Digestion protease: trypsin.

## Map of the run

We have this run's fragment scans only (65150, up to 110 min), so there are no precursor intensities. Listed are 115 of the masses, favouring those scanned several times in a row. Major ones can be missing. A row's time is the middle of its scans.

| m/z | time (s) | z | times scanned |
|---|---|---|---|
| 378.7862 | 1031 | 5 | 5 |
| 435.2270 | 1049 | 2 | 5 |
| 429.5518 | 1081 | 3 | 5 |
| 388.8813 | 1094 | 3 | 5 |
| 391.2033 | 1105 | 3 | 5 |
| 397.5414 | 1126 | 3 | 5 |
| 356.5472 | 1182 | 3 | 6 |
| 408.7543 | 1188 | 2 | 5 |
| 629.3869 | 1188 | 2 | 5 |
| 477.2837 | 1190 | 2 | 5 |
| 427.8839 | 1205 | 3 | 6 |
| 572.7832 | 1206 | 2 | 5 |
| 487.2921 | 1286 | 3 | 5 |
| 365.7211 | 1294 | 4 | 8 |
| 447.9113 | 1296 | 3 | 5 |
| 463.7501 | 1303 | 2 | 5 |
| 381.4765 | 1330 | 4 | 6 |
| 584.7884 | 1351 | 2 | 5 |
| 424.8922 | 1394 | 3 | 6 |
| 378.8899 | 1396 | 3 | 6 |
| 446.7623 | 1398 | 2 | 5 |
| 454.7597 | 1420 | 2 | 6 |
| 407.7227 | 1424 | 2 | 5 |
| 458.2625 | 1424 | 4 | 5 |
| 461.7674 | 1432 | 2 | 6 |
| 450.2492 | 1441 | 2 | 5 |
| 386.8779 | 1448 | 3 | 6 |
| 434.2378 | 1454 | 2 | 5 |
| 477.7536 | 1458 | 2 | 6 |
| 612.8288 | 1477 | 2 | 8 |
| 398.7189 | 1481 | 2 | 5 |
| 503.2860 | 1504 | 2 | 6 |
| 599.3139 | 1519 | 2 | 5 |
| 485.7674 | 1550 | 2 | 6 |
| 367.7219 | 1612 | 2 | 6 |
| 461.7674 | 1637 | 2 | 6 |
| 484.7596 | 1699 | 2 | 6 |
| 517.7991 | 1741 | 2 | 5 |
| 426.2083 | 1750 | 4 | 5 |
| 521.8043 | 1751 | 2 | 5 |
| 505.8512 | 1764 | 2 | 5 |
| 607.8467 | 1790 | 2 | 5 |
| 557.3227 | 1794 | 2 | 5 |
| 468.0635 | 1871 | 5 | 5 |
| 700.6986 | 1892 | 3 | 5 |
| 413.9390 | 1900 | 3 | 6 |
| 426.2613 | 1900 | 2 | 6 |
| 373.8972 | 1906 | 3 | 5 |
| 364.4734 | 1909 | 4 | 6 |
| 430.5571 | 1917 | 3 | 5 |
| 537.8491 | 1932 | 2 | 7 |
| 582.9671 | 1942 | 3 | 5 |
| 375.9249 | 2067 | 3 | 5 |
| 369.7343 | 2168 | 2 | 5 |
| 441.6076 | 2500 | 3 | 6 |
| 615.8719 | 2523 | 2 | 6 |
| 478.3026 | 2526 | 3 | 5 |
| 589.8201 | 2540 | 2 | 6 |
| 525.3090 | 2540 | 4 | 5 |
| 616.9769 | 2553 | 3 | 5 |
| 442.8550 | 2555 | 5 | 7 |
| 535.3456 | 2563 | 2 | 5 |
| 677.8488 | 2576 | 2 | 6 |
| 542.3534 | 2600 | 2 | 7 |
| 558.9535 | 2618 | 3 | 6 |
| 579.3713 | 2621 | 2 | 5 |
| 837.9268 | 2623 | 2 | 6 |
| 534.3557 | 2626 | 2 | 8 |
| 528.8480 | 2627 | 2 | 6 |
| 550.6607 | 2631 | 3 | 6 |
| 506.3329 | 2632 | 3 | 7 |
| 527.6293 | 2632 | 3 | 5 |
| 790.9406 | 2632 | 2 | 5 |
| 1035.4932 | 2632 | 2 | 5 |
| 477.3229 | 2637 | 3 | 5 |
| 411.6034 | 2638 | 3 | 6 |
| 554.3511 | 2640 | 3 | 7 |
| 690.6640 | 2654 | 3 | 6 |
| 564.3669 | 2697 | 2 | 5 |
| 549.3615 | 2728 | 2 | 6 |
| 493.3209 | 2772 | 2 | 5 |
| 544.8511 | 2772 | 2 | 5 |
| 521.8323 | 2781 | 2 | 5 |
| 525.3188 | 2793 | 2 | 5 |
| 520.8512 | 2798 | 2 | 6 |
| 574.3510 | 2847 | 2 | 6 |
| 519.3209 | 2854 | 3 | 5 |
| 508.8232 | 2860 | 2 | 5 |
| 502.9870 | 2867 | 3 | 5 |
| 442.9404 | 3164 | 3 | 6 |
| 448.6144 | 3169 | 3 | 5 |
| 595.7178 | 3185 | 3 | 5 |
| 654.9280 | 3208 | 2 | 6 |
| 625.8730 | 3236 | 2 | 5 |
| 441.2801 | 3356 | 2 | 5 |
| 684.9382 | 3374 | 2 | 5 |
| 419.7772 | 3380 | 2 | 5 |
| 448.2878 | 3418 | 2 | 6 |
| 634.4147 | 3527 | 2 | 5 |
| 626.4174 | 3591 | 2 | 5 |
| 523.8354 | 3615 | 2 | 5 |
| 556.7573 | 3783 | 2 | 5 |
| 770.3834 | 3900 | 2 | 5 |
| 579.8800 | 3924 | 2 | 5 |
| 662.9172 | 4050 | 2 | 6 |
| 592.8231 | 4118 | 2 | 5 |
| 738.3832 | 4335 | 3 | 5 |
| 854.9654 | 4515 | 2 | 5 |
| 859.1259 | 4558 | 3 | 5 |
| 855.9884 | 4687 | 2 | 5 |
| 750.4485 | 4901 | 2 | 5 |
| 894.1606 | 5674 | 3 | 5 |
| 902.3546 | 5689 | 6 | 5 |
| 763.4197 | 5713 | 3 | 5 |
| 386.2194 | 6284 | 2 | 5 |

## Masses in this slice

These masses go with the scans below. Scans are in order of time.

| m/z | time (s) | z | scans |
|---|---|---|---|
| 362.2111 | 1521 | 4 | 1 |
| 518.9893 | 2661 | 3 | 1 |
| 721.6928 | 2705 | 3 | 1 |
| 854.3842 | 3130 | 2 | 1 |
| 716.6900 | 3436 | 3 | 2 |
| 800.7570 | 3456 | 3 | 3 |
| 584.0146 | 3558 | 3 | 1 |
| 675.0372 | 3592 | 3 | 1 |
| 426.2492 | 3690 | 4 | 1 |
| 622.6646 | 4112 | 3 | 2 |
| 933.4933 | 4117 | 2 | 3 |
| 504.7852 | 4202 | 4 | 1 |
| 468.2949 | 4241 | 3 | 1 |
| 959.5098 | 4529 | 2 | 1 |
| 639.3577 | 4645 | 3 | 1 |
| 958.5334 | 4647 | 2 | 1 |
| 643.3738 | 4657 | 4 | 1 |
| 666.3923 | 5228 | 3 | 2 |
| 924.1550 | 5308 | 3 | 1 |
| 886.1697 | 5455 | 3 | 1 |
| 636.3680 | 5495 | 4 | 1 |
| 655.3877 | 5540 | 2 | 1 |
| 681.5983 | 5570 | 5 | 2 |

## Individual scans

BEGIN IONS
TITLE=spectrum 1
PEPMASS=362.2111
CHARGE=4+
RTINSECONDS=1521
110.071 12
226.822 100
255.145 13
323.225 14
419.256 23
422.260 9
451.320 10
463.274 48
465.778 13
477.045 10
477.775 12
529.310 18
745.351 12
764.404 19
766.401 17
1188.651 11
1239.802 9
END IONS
Likeliest peptide: unidentified

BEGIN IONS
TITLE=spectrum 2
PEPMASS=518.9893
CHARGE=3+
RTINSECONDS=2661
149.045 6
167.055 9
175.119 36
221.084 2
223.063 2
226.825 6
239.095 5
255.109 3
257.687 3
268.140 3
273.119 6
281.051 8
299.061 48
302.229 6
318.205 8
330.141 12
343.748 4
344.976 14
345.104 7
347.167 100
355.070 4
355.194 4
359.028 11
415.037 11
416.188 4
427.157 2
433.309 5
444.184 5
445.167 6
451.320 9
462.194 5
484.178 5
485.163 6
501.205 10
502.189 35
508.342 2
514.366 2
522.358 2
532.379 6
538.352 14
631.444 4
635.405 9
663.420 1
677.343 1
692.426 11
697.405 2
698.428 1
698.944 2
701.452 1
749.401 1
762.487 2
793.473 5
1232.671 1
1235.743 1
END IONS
Likeliest peptide: K[TMTpro]VVMTGPSK[TMTpro] (60%); or [TMTpro]-KVVMTGPSK[TMTpro] (35%)
Localization is not certain.
Fragment assignments (best match): y1 = 451.320, y2 = 538.352, y3 = 635.405, y3(2+) = 318.205, y4 = 692.426, y5 = 793.473, b2 = 532.379, b3 = 631.444, b4 = 762.487, y1-H2O = 433.309, b2-H2O = 514.366, b2-H2O(2+) = 257.687

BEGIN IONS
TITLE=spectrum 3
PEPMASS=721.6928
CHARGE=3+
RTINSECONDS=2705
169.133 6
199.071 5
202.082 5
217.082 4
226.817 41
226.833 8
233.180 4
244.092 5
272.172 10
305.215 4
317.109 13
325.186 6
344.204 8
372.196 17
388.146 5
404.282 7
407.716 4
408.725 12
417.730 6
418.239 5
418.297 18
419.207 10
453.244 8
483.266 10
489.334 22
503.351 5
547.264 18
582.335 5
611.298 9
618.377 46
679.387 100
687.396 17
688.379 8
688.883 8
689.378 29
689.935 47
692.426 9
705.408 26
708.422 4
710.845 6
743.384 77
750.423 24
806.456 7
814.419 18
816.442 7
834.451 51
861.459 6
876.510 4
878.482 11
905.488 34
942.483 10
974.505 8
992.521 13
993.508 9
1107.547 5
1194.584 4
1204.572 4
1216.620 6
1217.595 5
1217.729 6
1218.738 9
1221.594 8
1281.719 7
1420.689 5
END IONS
Likeliest peptide: [TMTpro]-LAESEASNDQAPVQM[Oxidation]PR (99%)
Fragment assignments: y2 = 272.172, y3 = 419.207, y4 = 547.264, y6 = 743.384, y6(2+) = 372.196, y7 = 814.419, y7(2+) = 407.716, y8 = 942.483, b1 = 418.297, b2 = 489.334, b3 = 618.377, b4 = 705.408, b5 = 834.451, b6 = 905.488, b7 = 992.521, b9 = 1221.594, b11 = 1420.689, y4-CH4SO = 483.266, y5-CH4SO = 582.335, y6-CH4SO = 679.387, y7-CH4SO = 750.423, y8-CH4SO = 878.482, y9-CH4SO = 993.508, y10-CH4SO = 1107.547, y11-CH4SO = 1194.584, b4-H2O = 687.396, b5-H2O = 816.442, b7-H2O = 974.505, b9-NH3 = 1204.572, a5 = 806.456, internal ES-H2O = 199.071, internal SN = 202.082, internal ES = 217.082, internal DQ = 244.092, internal SND = 317.109, internal PVQ = 325.186, internal ASND = 388.146, tag ion = 305.215

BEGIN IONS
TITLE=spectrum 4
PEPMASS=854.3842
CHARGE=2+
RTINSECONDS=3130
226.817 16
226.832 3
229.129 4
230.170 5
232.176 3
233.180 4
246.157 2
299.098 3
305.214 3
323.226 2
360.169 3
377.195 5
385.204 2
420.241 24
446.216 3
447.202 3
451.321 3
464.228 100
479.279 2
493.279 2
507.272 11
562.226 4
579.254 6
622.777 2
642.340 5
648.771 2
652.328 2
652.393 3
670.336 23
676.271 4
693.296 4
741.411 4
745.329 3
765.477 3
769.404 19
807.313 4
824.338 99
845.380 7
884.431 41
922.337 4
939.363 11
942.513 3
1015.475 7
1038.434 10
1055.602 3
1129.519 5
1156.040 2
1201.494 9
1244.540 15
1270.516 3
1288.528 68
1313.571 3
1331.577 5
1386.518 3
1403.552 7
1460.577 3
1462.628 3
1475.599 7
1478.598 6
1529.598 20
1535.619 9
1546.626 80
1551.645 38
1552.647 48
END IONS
Likeliest peptide: [TMTpro]-DSYVDMNDSMAR (99%)
Fragment assignments: y2 = 246.157, y3 = 377.195, y4 = 464.228, y5 = 579.254, y6 = 693.296, y7 = 824.338, y8 = 939.363, y9 = 1038.434, y10 = 1201.494, y11 = 1288.528, b1 = 420.241, b2 = 507.272, b3 = 670.336, b4 = 769.404, b5 = 884.431, b6 = 1015.475, b7 = 1129.519, b8 = 1244.540, b9 = 1331.577, y2-NH3 = 229.129, y3-NH3 = 360.169, y4-H2O = 446.216, y4-NH3 = 447.202, y5-NH3 = 562.226, y6-NH3 = 676.271, y7-NH3 = 807.313, y8-NH3 = 922.337, y11-H2O = 1270.516, b3-H2O = 652.328, b9-H2O = 1313.571, a2 = 479.279, a3 = 642.340, a4 = 741.411, parent-H2O(2+) = 845.380, tag ion = 305.214
Likely co-fragmented peptide: [TMTpro]-MGHAGAIISGGK[TMTpro], 2+, precursor 854.00. Ions: y1 = 451.321, b2 = 493.279, y4 = 652.393, y5 = 765.477, b7 = 942.513, b8 = 1055.602

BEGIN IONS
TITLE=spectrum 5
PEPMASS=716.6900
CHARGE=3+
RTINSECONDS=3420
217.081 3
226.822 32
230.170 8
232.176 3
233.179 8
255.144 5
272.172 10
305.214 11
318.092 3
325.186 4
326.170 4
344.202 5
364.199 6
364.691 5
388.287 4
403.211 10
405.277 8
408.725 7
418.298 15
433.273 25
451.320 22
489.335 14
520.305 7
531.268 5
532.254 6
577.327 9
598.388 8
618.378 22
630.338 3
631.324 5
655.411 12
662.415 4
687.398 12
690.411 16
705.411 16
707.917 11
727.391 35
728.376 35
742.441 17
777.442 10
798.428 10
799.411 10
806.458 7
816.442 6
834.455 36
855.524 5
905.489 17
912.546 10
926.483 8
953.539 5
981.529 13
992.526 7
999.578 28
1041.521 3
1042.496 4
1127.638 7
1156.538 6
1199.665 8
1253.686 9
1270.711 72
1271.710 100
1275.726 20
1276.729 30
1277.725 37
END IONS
Relative to scan 3, the neutral mass is about 15.01 Da lighter. The peaks in common include that scan's b1, b2, b3, b4, b5, b6, b7 and y2.
Likeliest peptide: [TMTpro]-LAESEASN[Deamidated]DQAPVQMPR (65%); or [TMTpro]-LAESEASNDQAPVQ[Deamidated]MPR (20%); or [TMTpro]-LAESEASNDQ[Deamidated]APVQMPR (5%)
Localization is not certain.
Fragment assignments (best match): y2 = 272.172, y3 = 403.211, y4 = 531.268, y5 = 630.338, y6 = 727.391, y6(2+) = 364.199, y7 = 798.428, y8 = 926.483, y9 = 1041.521, y10 = 1156.538, b1 = 418.298, b2 = 489.335, b3 = 618.378, b4 = 705.411, b5 = 834.455, b6 = 905.489, b7 = 992.526, y2-NH3 = 255.144, b4-H2O = 687.398, b5-H2O = 816.442, a5 = 806.458, internal SN[Deamidated]D = 318.092, internal PVQ = 325.186, tag ion = 305.214

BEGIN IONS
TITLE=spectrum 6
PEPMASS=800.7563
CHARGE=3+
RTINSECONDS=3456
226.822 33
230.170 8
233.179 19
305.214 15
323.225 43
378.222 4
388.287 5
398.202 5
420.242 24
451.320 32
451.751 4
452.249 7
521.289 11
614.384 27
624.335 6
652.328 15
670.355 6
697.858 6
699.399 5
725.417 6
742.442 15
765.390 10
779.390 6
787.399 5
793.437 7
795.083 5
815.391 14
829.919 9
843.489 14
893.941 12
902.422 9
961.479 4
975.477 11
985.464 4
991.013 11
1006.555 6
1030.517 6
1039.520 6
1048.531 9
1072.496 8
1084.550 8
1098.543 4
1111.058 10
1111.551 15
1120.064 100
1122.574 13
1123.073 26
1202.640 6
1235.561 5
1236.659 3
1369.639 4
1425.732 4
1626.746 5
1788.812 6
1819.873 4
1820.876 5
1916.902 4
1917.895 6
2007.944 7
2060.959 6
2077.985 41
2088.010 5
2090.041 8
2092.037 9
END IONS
Likeliest peptide: [TMTpro]-N[Deamidated]TMYNGTSQSAARYVK[TMTpro] (30%)
Fragment assignments: y1 = 451.320, y12(2+) = 793.437, y15(2+) = 991.013, b1 = 420.242, b2 = 521.289, b3 = 652.328, b4 = 815.391, b15(2+) = 975.477, y10-NH3(2+) = 699.399, a3 = 624.335, a4 = 787.399, parent-NH3(3+) = 795.083, tag ion = 305.214

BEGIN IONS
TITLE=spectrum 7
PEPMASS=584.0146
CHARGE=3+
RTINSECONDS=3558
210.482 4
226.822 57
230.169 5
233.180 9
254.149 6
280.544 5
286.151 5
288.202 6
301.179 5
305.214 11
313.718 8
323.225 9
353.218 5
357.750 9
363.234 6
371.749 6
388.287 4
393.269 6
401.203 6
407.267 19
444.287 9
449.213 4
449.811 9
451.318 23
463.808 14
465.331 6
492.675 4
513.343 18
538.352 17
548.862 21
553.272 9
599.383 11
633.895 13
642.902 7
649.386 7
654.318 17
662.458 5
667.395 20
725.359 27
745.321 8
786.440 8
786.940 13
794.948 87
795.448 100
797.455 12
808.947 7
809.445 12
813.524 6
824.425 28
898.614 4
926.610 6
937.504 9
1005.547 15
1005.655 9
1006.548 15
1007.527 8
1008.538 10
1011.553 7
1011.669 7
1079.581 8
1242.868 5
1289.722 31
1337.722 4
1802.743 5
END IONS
Likeliest peptide: [TMTpro]-RPIAAIVATSYQR (99%)
Fragment assignments: y4 = 553.272, y5 = 654.318, y6 = 725.359, y7 = 824.425, y8 = 937.504, y9 = 1008.538, y10 = 1079.581, y12 = 1289.722, b4(2+) = 371.749, b5 = 813.524, b5(2+) = 407.267, b6 = 926.610, b6(2+) = 463.808, b7(2+) = 513.343, b8(2+) = 548.862, b9(2+) = 599.383, b10(2+) = 642.902, y2-NH3 = 286.151, y3-NH3 = 449.213, b4-NH3(2+) = 363.234, b10-H2O(2+) = 633.895, a6 = 898.614, internal PIAA = 353.218, tag ion = 305.214

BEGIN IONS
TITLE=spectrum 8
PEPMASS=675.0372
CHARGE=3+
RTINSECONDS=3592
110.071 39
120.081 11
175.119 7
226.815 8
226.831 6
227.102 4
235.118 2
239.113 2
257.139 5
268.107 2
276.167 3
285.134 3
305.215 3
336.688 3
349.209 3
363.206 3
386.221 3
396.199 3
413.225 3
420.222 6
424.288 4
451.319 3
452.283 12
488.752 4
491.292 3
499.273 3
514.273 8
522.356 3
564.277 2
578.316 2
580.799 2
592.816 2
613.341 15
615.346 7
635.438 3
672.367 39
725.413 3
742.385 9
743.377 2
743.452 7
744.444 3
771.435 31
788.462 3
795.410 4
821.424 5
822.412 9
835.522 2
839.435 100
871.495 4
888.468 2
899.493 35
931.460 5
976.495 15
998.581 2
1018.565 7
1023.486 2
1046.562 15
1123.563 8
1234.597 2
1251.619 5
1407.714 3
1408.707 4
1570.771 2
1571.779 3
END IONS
Likeliest peptide: [TMTpro]-WPHYHYAELAK[TMTpro] (90%)
Fragment assignments: y1 = 451.319, y2 = 522.356, y3 = 635.438, y5 = 835.522, y6 = 998.581, b1 = 491.292, b3 = 725.413, b3(2+) = 363.206, b4 = 888.468, immonium H = 110.071, tag ion = 305.215
Likely co-fragmented peptide: [TMTpro]-FYGVQFHPEVTHTR, 3+, precursor 674.69. Ions: y1 = 175.119, y2 = 276.167, y3 = 413.225, y4 = 514.273, y5 = 613.341, b2 = 615.346, b3 = 672.367, y6 = 742.385, b4 = 771.435, y7 = 839.435, b5 = 899.493, y8 = 976.495, b6 = 1046.562, y9 = 1123.563, y10 = 1251.619, y12 = 1407.714, y13 = 1570.771

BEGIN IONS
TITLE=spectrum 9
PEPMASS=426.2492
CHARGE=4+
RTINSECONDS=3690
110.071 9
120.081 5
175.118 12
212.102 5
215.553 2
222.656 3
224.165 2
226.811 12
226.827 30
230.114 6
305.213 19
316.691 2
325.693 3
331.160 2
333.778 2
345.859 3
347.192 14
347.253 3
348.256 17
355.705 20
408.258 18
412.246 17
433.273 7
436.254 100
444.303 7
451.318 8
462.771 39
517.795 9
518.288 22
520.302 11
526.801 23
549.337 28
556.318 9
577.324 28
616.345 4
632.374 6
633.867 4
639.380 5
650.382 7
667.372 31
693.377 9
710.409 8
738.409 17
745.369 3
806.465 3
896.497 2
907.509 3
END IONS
Likeliest peptide: [TMTpro]-MITQTLHELRR (99%)
Fragment assignments: y1 = 175.118, y3 = 444.303, y3(2+) = 222.656, y5 = 710.409, y5(2+) = 355.705, y6(2+) = 412.246, y7(2+) = 462.771, y8(2+) = 526.801, y9(2+) = 577.324, y10(2+) = 633.867, b1 = 436.254, b2 = 549.337, b3 = 650.382, y4-NH3 = 556.318, y5-NH3 = 693.377, y5-NH3(2+) = 347.192, y6-NH3 = 806.465, y7-NH3 = 907.509, y8-H2O(2+) = 517.795, y8-NH3(2+) = 518.288, b3-H2O = 632.374, a1 = 408.258, internal TQ-H2O = 212.102, internal TQ = 230.114, internal TQT = 331.160, immonium H = 110.071, tag ion = 305.213

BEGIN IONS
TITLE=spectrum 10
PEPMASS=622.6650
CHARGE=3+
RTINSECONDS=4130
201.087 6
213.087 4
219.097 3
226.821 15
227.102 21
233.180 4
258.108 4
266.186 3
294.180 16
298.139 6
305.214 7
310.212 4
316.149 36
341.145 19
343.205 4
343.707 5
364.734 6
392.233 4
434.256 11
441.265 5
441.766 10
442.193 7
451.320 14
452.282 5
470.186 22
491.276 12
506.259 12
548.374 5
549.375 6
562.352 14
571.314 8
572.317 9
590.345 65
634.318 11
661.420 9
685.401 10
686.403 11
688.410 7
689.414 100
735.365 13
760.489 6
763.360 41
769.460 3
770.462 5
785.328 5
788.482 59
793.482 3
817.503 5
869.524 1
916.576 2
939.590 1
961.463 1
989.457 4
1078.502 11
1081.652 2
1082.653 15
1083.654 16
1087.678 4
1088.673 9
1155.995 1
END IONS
Likeliest peptide: [TMTpro]-EGVVVPPVPDQEPEA (99%)
Fragment assignments: y2 = 219.097, y3 = 316.149, y7 = 785.328, y10 = 1078.502, b1 = 434.256, b2 = 491.276, b3 = 590.345, b4 = 689.414, b5 = 788.482, b8 = 1081.652, y2-H2O = 201.087, y3-H2O = 298.139, a3 = 562.352, a4 = 661.420, a5 = 760.489, internal PD = 213.087, internal EP = 227.102, internal QE = 258.108, internal VPP = 294.180, internal PDQ = 341.145, internal PDQE = 470.186, internal PPVPD = 506.259, internal PPVPDQ = 634.318, tag ion = 305.214

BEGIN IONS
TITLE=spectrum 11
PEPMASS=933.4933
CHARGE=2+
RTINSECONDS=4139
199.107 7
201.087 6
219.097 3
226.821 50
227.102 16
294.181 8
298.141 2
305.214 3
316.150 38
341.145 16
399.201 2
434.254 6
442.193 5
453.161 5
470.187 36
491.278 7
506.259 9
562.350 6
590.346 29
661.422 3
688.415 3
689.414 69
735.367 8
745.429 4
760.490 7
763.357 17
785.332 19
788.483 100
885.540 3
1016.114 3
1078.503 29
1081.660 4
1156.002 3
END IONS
Same neutral mass as scan 10, in a different charge state and at about the same time. Shared peaks include that scan's b3, b4, b5, b8, y2, y3, y7 and y10.
Likeliest peptide: [TMTpro]-EGVVVPPVPDQEPEA (99%)
Fragment assignments: y2 = 219.097, y3 = 316.150, y7 = 785.332, y10 = 1078.503, b1 = 434.254, b2 = 491.278, b3 = 590.346, b4 = 689.414, b5 = 788.483, b6 = 885.540, b8 = 1081.660, y2-H2O = 201.087, y3-H2O = 298.141, a3 = 562.350, a4 = 661.422, a5 = 760.490, internal EP-CO = 199.107, internal EP = 227.102, internal VPP = 294.181, internal PDQ = 341.145, internal PDQE = 470.187, internal PPVPD = 506.259, tag ion = 305.214

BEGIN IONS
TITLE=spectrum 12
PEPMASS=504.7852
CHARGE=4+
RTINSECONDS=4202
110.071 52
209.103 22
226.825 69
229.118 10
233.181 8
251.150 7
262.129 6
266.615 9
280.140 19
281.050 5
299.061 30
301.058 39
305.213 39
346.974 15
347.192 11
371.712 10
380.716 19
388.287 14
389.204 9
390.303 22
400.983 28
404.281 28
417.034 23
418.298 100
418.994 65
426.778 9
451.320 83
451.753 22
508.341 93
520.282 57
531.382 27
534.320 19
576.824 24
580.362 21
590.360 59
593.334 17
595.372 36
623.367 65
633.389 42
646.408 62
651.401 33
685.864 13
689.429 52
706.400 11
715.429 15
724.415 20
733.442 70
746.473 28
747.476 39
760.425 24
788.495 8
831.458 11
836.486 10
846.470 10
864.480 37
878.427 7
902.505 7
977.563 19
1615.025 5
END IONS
Likeliest peptide: [TMTpro]-IIDSMIHAAHN[Deamidated]GK[TMTpro] (99%)
Fragment assignments: y1 = 451.320, y2 = 508.341, y3 = 623.367, y4 = 760.425, y4(2+) = 380.716, y5 = 831.458, y6 = 902.505, y6(2+) = 451.753, y7(2+) = 520.282, y7(3+) = 347.192, y8(2+) = 576.824, y10(2+) = 685.864, b1 = 418.298, b2 = 531.382, b3 = 646.408, b4 = 733.442, b5 = 864.480, b6 = 977.563, b8(2+) = 593.334, b4-H2O = 715.429, b5-H2O = 846.470, a1 = 390.303, a5 = 836.486, internal HA = 209.103, internal ID = 229.118, internal IH = 251.150, internal HAA = 280.140, immonium H = 110.071, tag ion = 305.213

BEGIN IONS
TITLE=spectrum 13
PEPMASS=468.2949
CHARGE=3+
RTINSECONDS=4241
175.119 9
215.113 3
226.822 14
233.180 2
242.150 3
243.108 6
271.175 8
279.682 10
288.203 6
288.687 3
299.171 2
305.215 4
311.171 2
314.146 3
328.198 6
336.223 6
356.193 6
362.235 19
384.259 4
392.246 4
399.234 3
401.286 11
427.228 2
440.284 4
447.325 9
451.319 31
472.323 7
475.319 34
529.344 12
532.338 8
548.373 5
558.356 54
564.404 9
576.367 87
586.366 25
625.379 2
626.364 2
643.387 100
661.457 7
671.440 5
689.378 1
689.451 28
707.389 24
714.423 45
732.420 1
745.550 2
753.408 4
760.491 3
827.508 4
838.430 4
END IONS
Likeliest peptide: [TMTpro]-GITLAGGGALIR (99%)
Fragment assignments: y1 = 175.119, y2 = 288.203, y3 = 401.286, y4 = 472.323, y5 = 529.344, y6 = 586.366, y7 = 643.387, y8 = 714.423, y9 = 827.508, b1 = 362.235, b2 = 475.319, b3 = 576.367, b4 = 689.451, b5 = 760.491, y2-NH3 = 271.175, y3-NH3 = 384.259, y7-NH3 = 626.364, b3-H2O = 558.356, b4-H2O = 671.440, a2 = 447.325, a3 = 548.373, a4 = 661.457, internal LAG = 242.150, internal AGGG = 243.108, internal LAGG = 299.171, tag ion = 305.215

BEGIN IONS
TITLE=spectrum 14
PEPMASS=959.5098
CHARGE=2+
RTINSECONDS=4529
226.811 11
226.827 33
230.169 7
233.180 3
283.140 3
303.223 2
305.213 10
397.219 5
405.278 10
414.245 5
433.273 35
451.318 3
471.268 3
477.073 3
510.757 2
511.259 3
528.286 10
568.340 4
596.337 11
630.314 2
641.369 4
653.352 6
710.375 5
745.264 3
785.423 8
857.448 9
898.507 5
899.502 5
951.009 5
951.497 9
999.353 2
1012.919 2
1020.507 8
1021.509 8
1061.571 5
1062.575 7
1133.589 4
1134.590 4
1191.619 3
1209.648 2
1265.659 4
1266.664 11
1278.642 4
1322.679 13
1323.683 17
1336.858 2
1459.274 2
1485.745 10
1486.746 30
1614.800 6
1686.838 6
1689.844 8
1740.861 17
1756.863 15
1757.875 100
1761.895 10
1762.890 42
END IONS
Likeliest peptide: [TMTpro]-QYGGFYLGSIGGPAAR (99%)
Fragment assignments: y4 = 414.245, y5 = 471.268, y6 = 528.286, y7 = 641.369, y9 = 785.423, y10 = 898.507, y11 = 1061.571, y13 = 1265.659, y14 = 1322.679, y15 = 1485.745, b1 = 433.273, b2 = 596.337, b3 = 653.352, b4 = 710.375, b5 = 857.448, b6 = 1020.507, b7 = 1133.589, y4-NH3 = 397.219, y6-NH3 = 511.259, y12-NH3 = 1191.619, b12-H2O = 1486.746, a1 = 405.278, a2 = 568.340, internal GGPA = 283.140, tag ion = 305.213, b6 iso1 = 1021.509, b7 iso1 = 1134.590, y14 iso1 = 1323.683

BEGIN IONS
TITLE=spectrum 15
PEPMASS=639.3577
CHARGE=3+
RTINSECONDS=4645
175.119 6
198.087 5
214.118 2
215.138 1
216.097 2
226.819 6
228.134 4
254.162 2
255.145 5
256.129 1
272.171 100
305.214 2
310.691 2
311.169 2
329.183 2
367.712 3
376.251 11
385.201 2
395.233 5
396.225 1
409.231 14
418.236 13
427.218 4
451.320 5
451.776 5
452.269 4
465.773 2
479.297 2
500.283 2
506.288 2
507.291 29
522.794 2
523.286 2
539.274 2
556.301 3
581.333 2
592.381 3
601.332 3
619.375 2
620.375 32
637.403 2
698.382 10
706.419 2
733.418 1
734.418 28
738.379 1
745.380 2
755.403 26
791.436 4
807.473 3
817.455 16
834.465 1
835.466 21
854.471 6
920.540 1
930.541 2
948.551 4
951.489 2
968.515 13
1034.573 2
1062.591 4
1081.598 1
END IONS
Likeliest peptide: [TMTpro]-AMLNTLNVGPTLDPR (99%)
Fragment assignments: y1 = 175.119, y2 = 272.171, y4 = 500.283, y5 = 601.332, y6 = 698.382, y7 = 755.403, y8 = 854.471, y9 = 968.515, y10 = 1081.598, b1 = 376.251, b2 = 507.291, b3 = 620.375, b4 = 734.418, b5 = 835.466, b6 = 948.551, b7 = 1062.591, y2-H2O = 254.162, y2-NH3 = 255.145, y7-NH3 = 738.379, y9-NH3 = 951.489, b5-H2O = 817.455, b6-H2O = 930.541, a2 = 479.297, a3 = 592.381, a4 = 706.419, a5 = 807.473, internal NT-H2O = 198.087, internal NV = 214.118, internal TL = 215.138, internal NT = 216.097, internal LN = 228.134, internal GPT = 256.129, internal LNT-H2O = 311.169, internal LNT = 329.183, internal PTLD = 427.218, tag ion = 305.214

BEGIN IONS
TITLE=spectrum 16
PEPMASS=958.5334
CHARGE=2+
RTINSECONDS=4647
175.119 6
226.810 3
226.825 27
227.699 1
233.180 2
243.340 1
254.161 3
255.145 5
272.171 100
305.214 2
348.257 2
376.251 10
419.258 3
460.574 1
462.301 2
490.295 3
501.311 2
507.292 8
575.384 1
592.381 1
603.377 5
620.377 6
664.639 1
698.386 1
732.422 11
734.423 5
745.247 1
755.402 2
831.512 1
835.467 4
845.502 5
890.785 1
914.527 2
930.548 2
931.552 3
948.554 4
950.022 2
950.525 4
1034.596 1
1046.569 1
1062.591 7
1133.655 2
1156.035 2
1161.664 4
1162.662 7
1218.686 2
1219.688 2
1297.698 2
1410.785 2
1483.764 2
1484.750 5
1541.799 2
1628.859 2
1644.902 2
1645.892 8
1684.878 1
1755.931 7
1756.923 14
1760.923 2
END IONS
Same neutral mass as scan 15, in a different charge state and at about the same time. Recurring here: scan 15's b4, b5, b6, b7, y1, y2, y6 and y7.
Likeliest peptide: [TMTpro]-AMLNTLNVGPTLDPR (99%)
Fragment assignments: y1 = 175.119, y2 = 272.171, y6 = 698.386, y7 = 755.402, b1 = 376.251, b2 = 507.292, b3 = 620.377, b4 = 734.423, b5 = 835.467, b6 = 948.554, b7 = 1062.591, b8 = 1161.664, b9 = 1218.686, b13 = 1644.902, y2-H2O = 254.161, y2-NH3 = 255.145, b6-H2O = 930.548, a1 = 348.257, a3 = 592.381, a7 = 1034.596, parent-NH3(2+) = 950.022, tag ion = 305.214, parent-NH3(2+) iso1 = 950.525, b9 iso1 = 1219.688

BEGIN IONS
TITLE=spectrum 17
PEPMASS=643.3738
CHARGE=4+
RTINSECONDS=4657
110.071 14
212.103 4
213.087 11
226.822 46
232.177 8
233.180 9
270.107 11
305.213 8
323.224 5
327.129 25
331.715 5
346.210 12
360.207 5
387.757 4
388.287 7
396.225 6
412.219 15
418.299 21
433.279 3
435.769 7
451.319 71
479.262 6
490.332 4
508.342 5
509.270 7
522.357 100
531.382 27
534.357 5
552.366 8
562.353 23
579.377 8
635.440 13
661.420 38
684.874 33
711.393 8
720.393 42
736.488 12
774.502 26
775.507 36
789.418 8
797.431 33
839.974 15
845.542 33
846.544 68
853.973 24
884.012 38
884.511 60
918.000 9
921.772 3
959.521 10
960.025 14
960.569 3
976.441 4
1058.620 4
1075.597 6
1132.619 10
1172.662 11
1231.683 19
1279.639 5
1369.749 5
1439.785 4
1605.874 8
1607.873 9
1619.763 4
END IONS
Likeliest peptide: [TMTpro]-ILLSNDDGVHAPGIQTLAK[TMTpro] (99%)
Fragment assignments: y1 = 451.319, y2 = 522.357, y3 = 635.440, y4 = 736.488, b1 = 418.299, b2 = 531.382, b5 = 845.542, b6 = 960.569, b7 = 1075.597, b8 = 1132.619, b9 = 1231.683, b10(2+) = 684.874, b11 = 1439.785, b11(2+) = 720.393, b13(2+) = 797.431, b14(2+) = 853.973, b15(2+) = 918.000, y5-H2O = 846.544, b11-H2O(2+) = 711.393, b16-H2O(2+) = 959.521, internal PGIQ = 396.225, immonium H = 110.071, tag ion = 305.213, b16-H2O(2+) iso1 = 960.025

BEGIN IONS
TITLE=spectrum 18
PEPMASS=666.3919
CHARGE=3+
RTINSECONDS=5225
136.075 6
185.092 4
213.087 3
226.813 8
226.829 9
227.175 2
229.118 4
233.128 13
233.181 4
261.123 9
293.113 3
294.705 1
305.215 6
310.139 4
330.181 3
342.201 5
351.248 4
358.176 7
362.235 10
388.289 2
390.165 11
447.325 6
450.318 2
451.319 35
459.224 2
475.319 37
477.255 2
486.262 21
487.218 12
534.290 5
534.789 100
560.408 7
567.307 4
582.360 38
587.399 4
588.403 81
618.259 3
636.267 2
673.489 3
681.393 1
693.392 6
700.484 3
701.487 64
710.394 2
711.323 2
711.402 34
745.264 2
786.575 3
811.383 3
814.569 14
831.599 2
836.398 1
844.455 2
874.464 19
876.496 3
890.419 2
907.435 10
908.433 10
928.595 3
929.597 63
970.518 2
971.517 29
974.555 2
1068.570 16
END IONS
Likeliest peptide: [TMTpro]-GLILIDPPYEMK[TMTpro] (99%)
Fragment assignments: y1 = 451.319, y2 = 582.360, y3 = 711.402, y4 = 874.464, y5 = 971.517, y5(2+) = 486.262, y6 = 1068.570, y6(2+) = 534.789, b1 = 362.235, b2 = 475.319, b3 = 588.403, b4 = 701.487, b5 = 814.569, b6 = 929.597, y3-H2O = 693.392, y5-H2O(2+) = 477.255, a2 = 447.325, a3 = 560.408, a4 = 673.489, a5 = 786.575, internal DP-CO = 185.092, internal DP = 213.087, internal LI = 227.175, internal ID = 229.118, internal PY-CO = 233.128, internal PY = 261.123, internal YE = 293.113, internal DPP = 310.139, internal LID = 342.201, internal PPY = 358.176, internal PYE = 390.165, internal PPYE = 487.218, internal PPYEM = 618.259, immonium Y = 136.075, tag ion = 305.215

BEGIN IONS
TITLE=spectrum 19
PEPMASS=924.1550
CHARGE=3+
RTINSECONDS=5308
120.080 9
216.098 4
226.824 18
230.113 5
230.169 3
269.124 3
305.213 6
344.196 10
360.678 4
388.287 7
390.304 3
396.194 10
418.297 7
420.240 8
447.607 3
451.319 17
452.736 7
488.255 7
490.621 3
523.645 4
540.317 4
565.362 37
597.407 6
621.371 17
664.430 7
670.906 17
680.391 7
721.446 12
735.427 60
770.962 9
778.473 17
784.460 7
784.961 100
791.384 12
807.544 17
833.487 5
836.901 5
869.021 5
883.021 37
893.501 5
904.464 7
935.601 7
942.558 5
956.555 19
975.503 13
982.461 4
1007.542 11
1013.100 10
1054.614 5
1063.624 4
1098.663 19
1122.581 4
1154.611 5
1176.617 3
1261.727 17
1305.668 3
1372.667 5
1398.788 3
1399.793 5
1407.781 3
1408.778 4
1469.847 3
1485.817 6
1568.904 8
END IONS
Likeliest peptide: [TMTpro]-N[Deamidated]GENALAFYSHYYQPLPLVLR (95%)
Fragment assignments: y5 = 597.407, y7 = 807.544, y8 = 935.601, y9 = 1098.663, y10 = 1261.727, y11 = 1398.788, y12 = 1485.817, b1 = 420.240, b5 = 791.384, b6 = 904.464, b7 = 975.503, b8 = 1122.581, b10 = 1372.667, b12(2+) = 836.901, b14(2+) = 982.461, immonium F = 120.080, tag ion = 305.213, y11 iso1 = 1399.793

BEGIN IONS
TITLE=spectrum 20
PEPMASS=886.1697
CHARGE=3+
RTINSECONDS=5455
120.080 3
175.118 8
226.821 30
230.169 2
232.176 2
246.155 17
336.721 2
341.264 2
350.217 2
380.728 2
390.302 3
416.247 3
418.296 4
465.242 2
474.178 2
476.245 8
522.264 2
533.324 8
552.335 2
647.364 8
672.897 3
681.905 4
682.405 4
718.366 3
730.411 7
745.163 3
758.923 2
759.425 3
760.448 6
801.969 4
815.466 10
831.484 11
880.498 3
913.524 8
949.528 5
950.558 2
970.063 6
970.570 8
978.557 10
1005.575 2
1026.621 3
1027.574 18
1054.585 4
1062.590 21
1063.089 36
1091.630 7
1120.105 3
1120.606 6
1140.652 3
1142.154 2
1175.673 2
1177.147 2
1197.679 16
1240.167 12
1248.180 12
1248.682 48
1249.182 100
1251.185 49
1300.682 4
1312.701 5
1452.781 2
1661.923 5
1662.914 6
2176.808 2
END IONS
Likeliest peptide: [TMTpro]-LDNLAFPLRDGIPVLLETEAR (99%)
Fragment assignments: y1 = 175.118, y2 = 246.155, y4 = 476.245, y6 = 718.366, y9 = 1027.574, y10 = 1140.652, y11 = 1197.679, y12 = 1312.701, y18(2+) = 1005.575, y19(2+) = 1062.590, y20(2+) = 1120.105, b1 = 418.296, b2 = 533.324, b3 = 647.364, b4 = 760.448, b5 = 831.484, b6 = 978.557, b9(2+) = 672.897, b10(2+) = 730.411, b11(2+) = 758.923, b12(2+) = 815.466, b14(2+) = 913.524, b15(2+) = 970.063, y15-NH3 = 1661.923, a1 = 390.302, a6 = 950.558, parent-NH3(3+) = 880.498, internal PVLLE = 552.335, immonium F = 120.080, b11(2+) iso1 = 759.425, b15(2+) iso1 = 970.570, y19(2+) iso1 = 1063.089, y20(2+) iso1 = 1120.606, y15-NH3 iso1 = 1662.914

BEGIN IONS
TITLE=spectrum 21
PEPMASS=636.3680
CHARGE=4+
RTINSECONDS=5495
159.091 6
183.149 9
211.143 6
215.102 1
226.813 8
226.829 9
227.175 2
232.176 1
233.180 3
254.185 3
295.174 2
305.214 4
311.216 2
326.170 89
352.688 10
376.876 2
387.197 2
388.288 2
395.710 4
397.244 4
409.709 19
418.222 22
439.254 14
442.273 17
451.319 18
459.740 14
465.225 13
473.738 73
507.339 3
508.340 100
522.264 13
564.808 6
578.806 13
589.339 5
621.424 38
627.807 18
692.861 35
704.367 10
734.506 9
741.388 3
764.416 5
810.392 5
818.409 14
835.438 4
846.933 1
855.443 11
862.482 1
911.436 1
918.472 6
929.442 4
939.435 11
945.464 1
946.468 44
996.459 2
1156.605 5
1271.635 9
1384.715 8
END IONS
Likeliest peptide: [TMTpro]-HFDNQPIDLPLDVLLGK[TMTpro] (99%)
Fragment assignments: y1 = 451.319, y2 = 508.340, y3 = 621.424, y3(2+) = 311.216, y4 = 734.506, b1 = 442.273, b2 = 589.339, b2(2+) = 295.174, b3 = 704.367, b3(2+) = 352.688, b4 = 818.409, b4(2+) = 409.709, b5 = 946.468, b5(2+) = 473.738, b6(2+) = 522.264, b7 = 1156.605, b7(2+) = 578.806, b8 = 1271.635, b9 = 1384.715, b9(2+) = 692.861, b10(2+) = 741.388, b12(2+) = 855.443, b5-NH3 = 929.442, b5-NH3(2+) = 465.225, b8-NH3(2+) = 627.807, b12-NH3(2+) = 846.933, a5 = 918.472, internal PI-CO = 183.149, internal PI = 211.143, internal DV = 215.102, internal LL = 227.175, internal PID = 326.170, internal PIDL = 439.254, tag ion = 305.214

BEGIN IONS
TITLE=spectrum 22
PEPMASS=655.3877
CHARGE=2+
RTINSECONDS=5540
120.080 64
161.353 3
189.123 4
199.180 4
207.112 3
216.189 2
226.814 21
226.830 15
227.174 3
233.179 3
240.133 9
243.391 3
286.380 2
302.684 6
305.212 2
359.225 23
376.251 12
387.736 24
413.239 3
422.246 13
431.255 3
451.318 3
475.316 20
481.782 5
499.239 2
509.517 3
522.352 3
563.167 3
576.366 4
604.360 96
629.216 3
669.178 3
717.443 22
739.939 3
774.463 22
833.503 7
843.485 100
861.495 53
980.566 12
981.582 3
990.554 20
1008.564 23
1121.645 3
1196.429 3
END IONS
Likeliest peptide: [TMTpro]-AVEIGSFLLG (99%)
Fragment assignments: y2 = 189.123, b1 = 376.251, b2 = 475.316, b3 = 604.360, b4 = 717.443, b5 = 774.463, b6 = 861.495, b7 = 1008.564, b8 = 1121.645, b6-H2O = 843.485, b7-H2O = 990.554, a3 = 576.366, a6 = 833.503, a7 = 980.566, internal LL-CO = 199.180, internal LL = 227.174, immonium F = 120.080, tag ion = 305.212

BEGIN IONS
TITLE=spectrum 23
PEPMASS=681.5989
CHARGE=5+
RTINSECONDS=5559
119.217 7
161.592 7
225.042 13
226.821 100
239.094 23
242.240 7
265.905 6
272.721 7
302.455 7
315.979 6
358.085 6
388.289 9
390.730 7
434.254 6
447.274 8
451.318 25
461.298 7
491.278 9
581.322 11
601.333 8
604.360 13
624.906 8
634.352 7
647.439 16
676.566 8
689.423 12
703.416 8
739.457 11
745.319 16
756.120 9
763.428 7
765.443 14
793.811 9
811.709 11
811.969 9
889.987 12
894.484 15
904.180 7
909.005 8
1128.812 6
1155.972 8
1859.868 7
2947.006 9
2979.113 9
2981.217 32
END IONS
Likeliest peptide: [TMTpro]-EFLAEMIK[TMTpro]DELVEIK[TMTpro]DHK[TMTpro] (99%)
Fragment assignments: y1 = 451.318, y6(2+) = 689.423, y11(3+) = 756.120, y12(3+) = 793.811, y15(3+) = 904.180, b1 = 434.254, b2 = 581.322, b4 = 765.443, b5 = 894.484, y10-NH3(2+) = 909.005

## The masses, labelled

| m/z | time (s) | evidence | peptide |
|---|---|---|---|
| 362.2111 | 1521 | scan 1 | unknown |
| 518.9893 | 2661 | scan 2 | K[TMTpro]VVMTGPSK[TMTpro] (site uncertain) |
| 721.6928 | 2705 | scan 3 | [TMTpro]-LAESEASNDQAPVQM[Oxidation]PR |
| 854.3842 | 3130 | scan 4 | [TMTpro]-DSYVDMNDSMAR |
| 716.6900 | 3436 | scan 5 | [TMTpro]-LAESEASN[Deamidated]DQAPVQMPR (site uncertain) |
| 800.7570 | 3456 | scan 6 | [TMTpro]-N[Deamidated]TMYNGTSQSAARYVK[TMTpro] (only a guess) |
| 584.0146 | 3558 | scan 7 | [TMTpro]-RPIAAIVATSYQR |
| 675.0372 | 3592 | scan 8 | [TMTpro]-WPHYHYAELAK[TMTpro] |
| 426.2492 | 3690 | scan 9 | [TMTpro]-MITQTLHELRR |
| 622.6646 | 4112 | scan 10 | [TMTpro]-EGVVVPPVPDQEPEA |
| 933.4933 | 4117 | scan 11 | [TMTpro]-EGVVVPPVPDQEPEA |
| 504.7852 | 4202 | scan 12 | [TMTpro]-IIDSMIHAAHN[Deamidated]GK[TMTpro] |
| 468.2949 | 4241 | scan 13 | [TMTpro]-GITLAGGGALIR |
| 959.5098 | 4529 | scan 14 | [TMTpro]-QYGGFYLGSIGGPAAR |
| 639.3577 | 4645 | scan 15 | [TMTpro]-AMLNTLNVGPTLDPR |
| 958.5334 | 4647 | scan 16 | [TMTpro]-AMLNTLNVGPTLDPR |
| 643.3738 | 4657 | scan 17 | [TMTpro]-ILLSNDDGVHAPGIQTLAK[TMTpro] |
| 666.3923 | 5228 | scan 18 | [TMTpro]-GLILIDPPYEMK[TMTpro] |
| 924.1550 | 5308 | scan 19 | [TMTpro]-N[Deamidated]GENALAFYSHYYQPLPLVLR |
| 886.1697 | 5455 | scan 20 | [TMTpro]-LDNLAFPLRDGIPVLLETEAR |
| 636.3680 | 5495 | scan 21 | [TMTpro]-HFDNQPIDLPLDVLLGK[TMTpro] |
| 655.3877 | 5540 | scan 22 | [TMTpro]-AVEIGSFLLG |
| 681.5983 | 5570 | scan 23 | [TMTpro]-EFLAEMIK[TMTpro]DELVEIK[TMTpro]DHK[TMTpro] |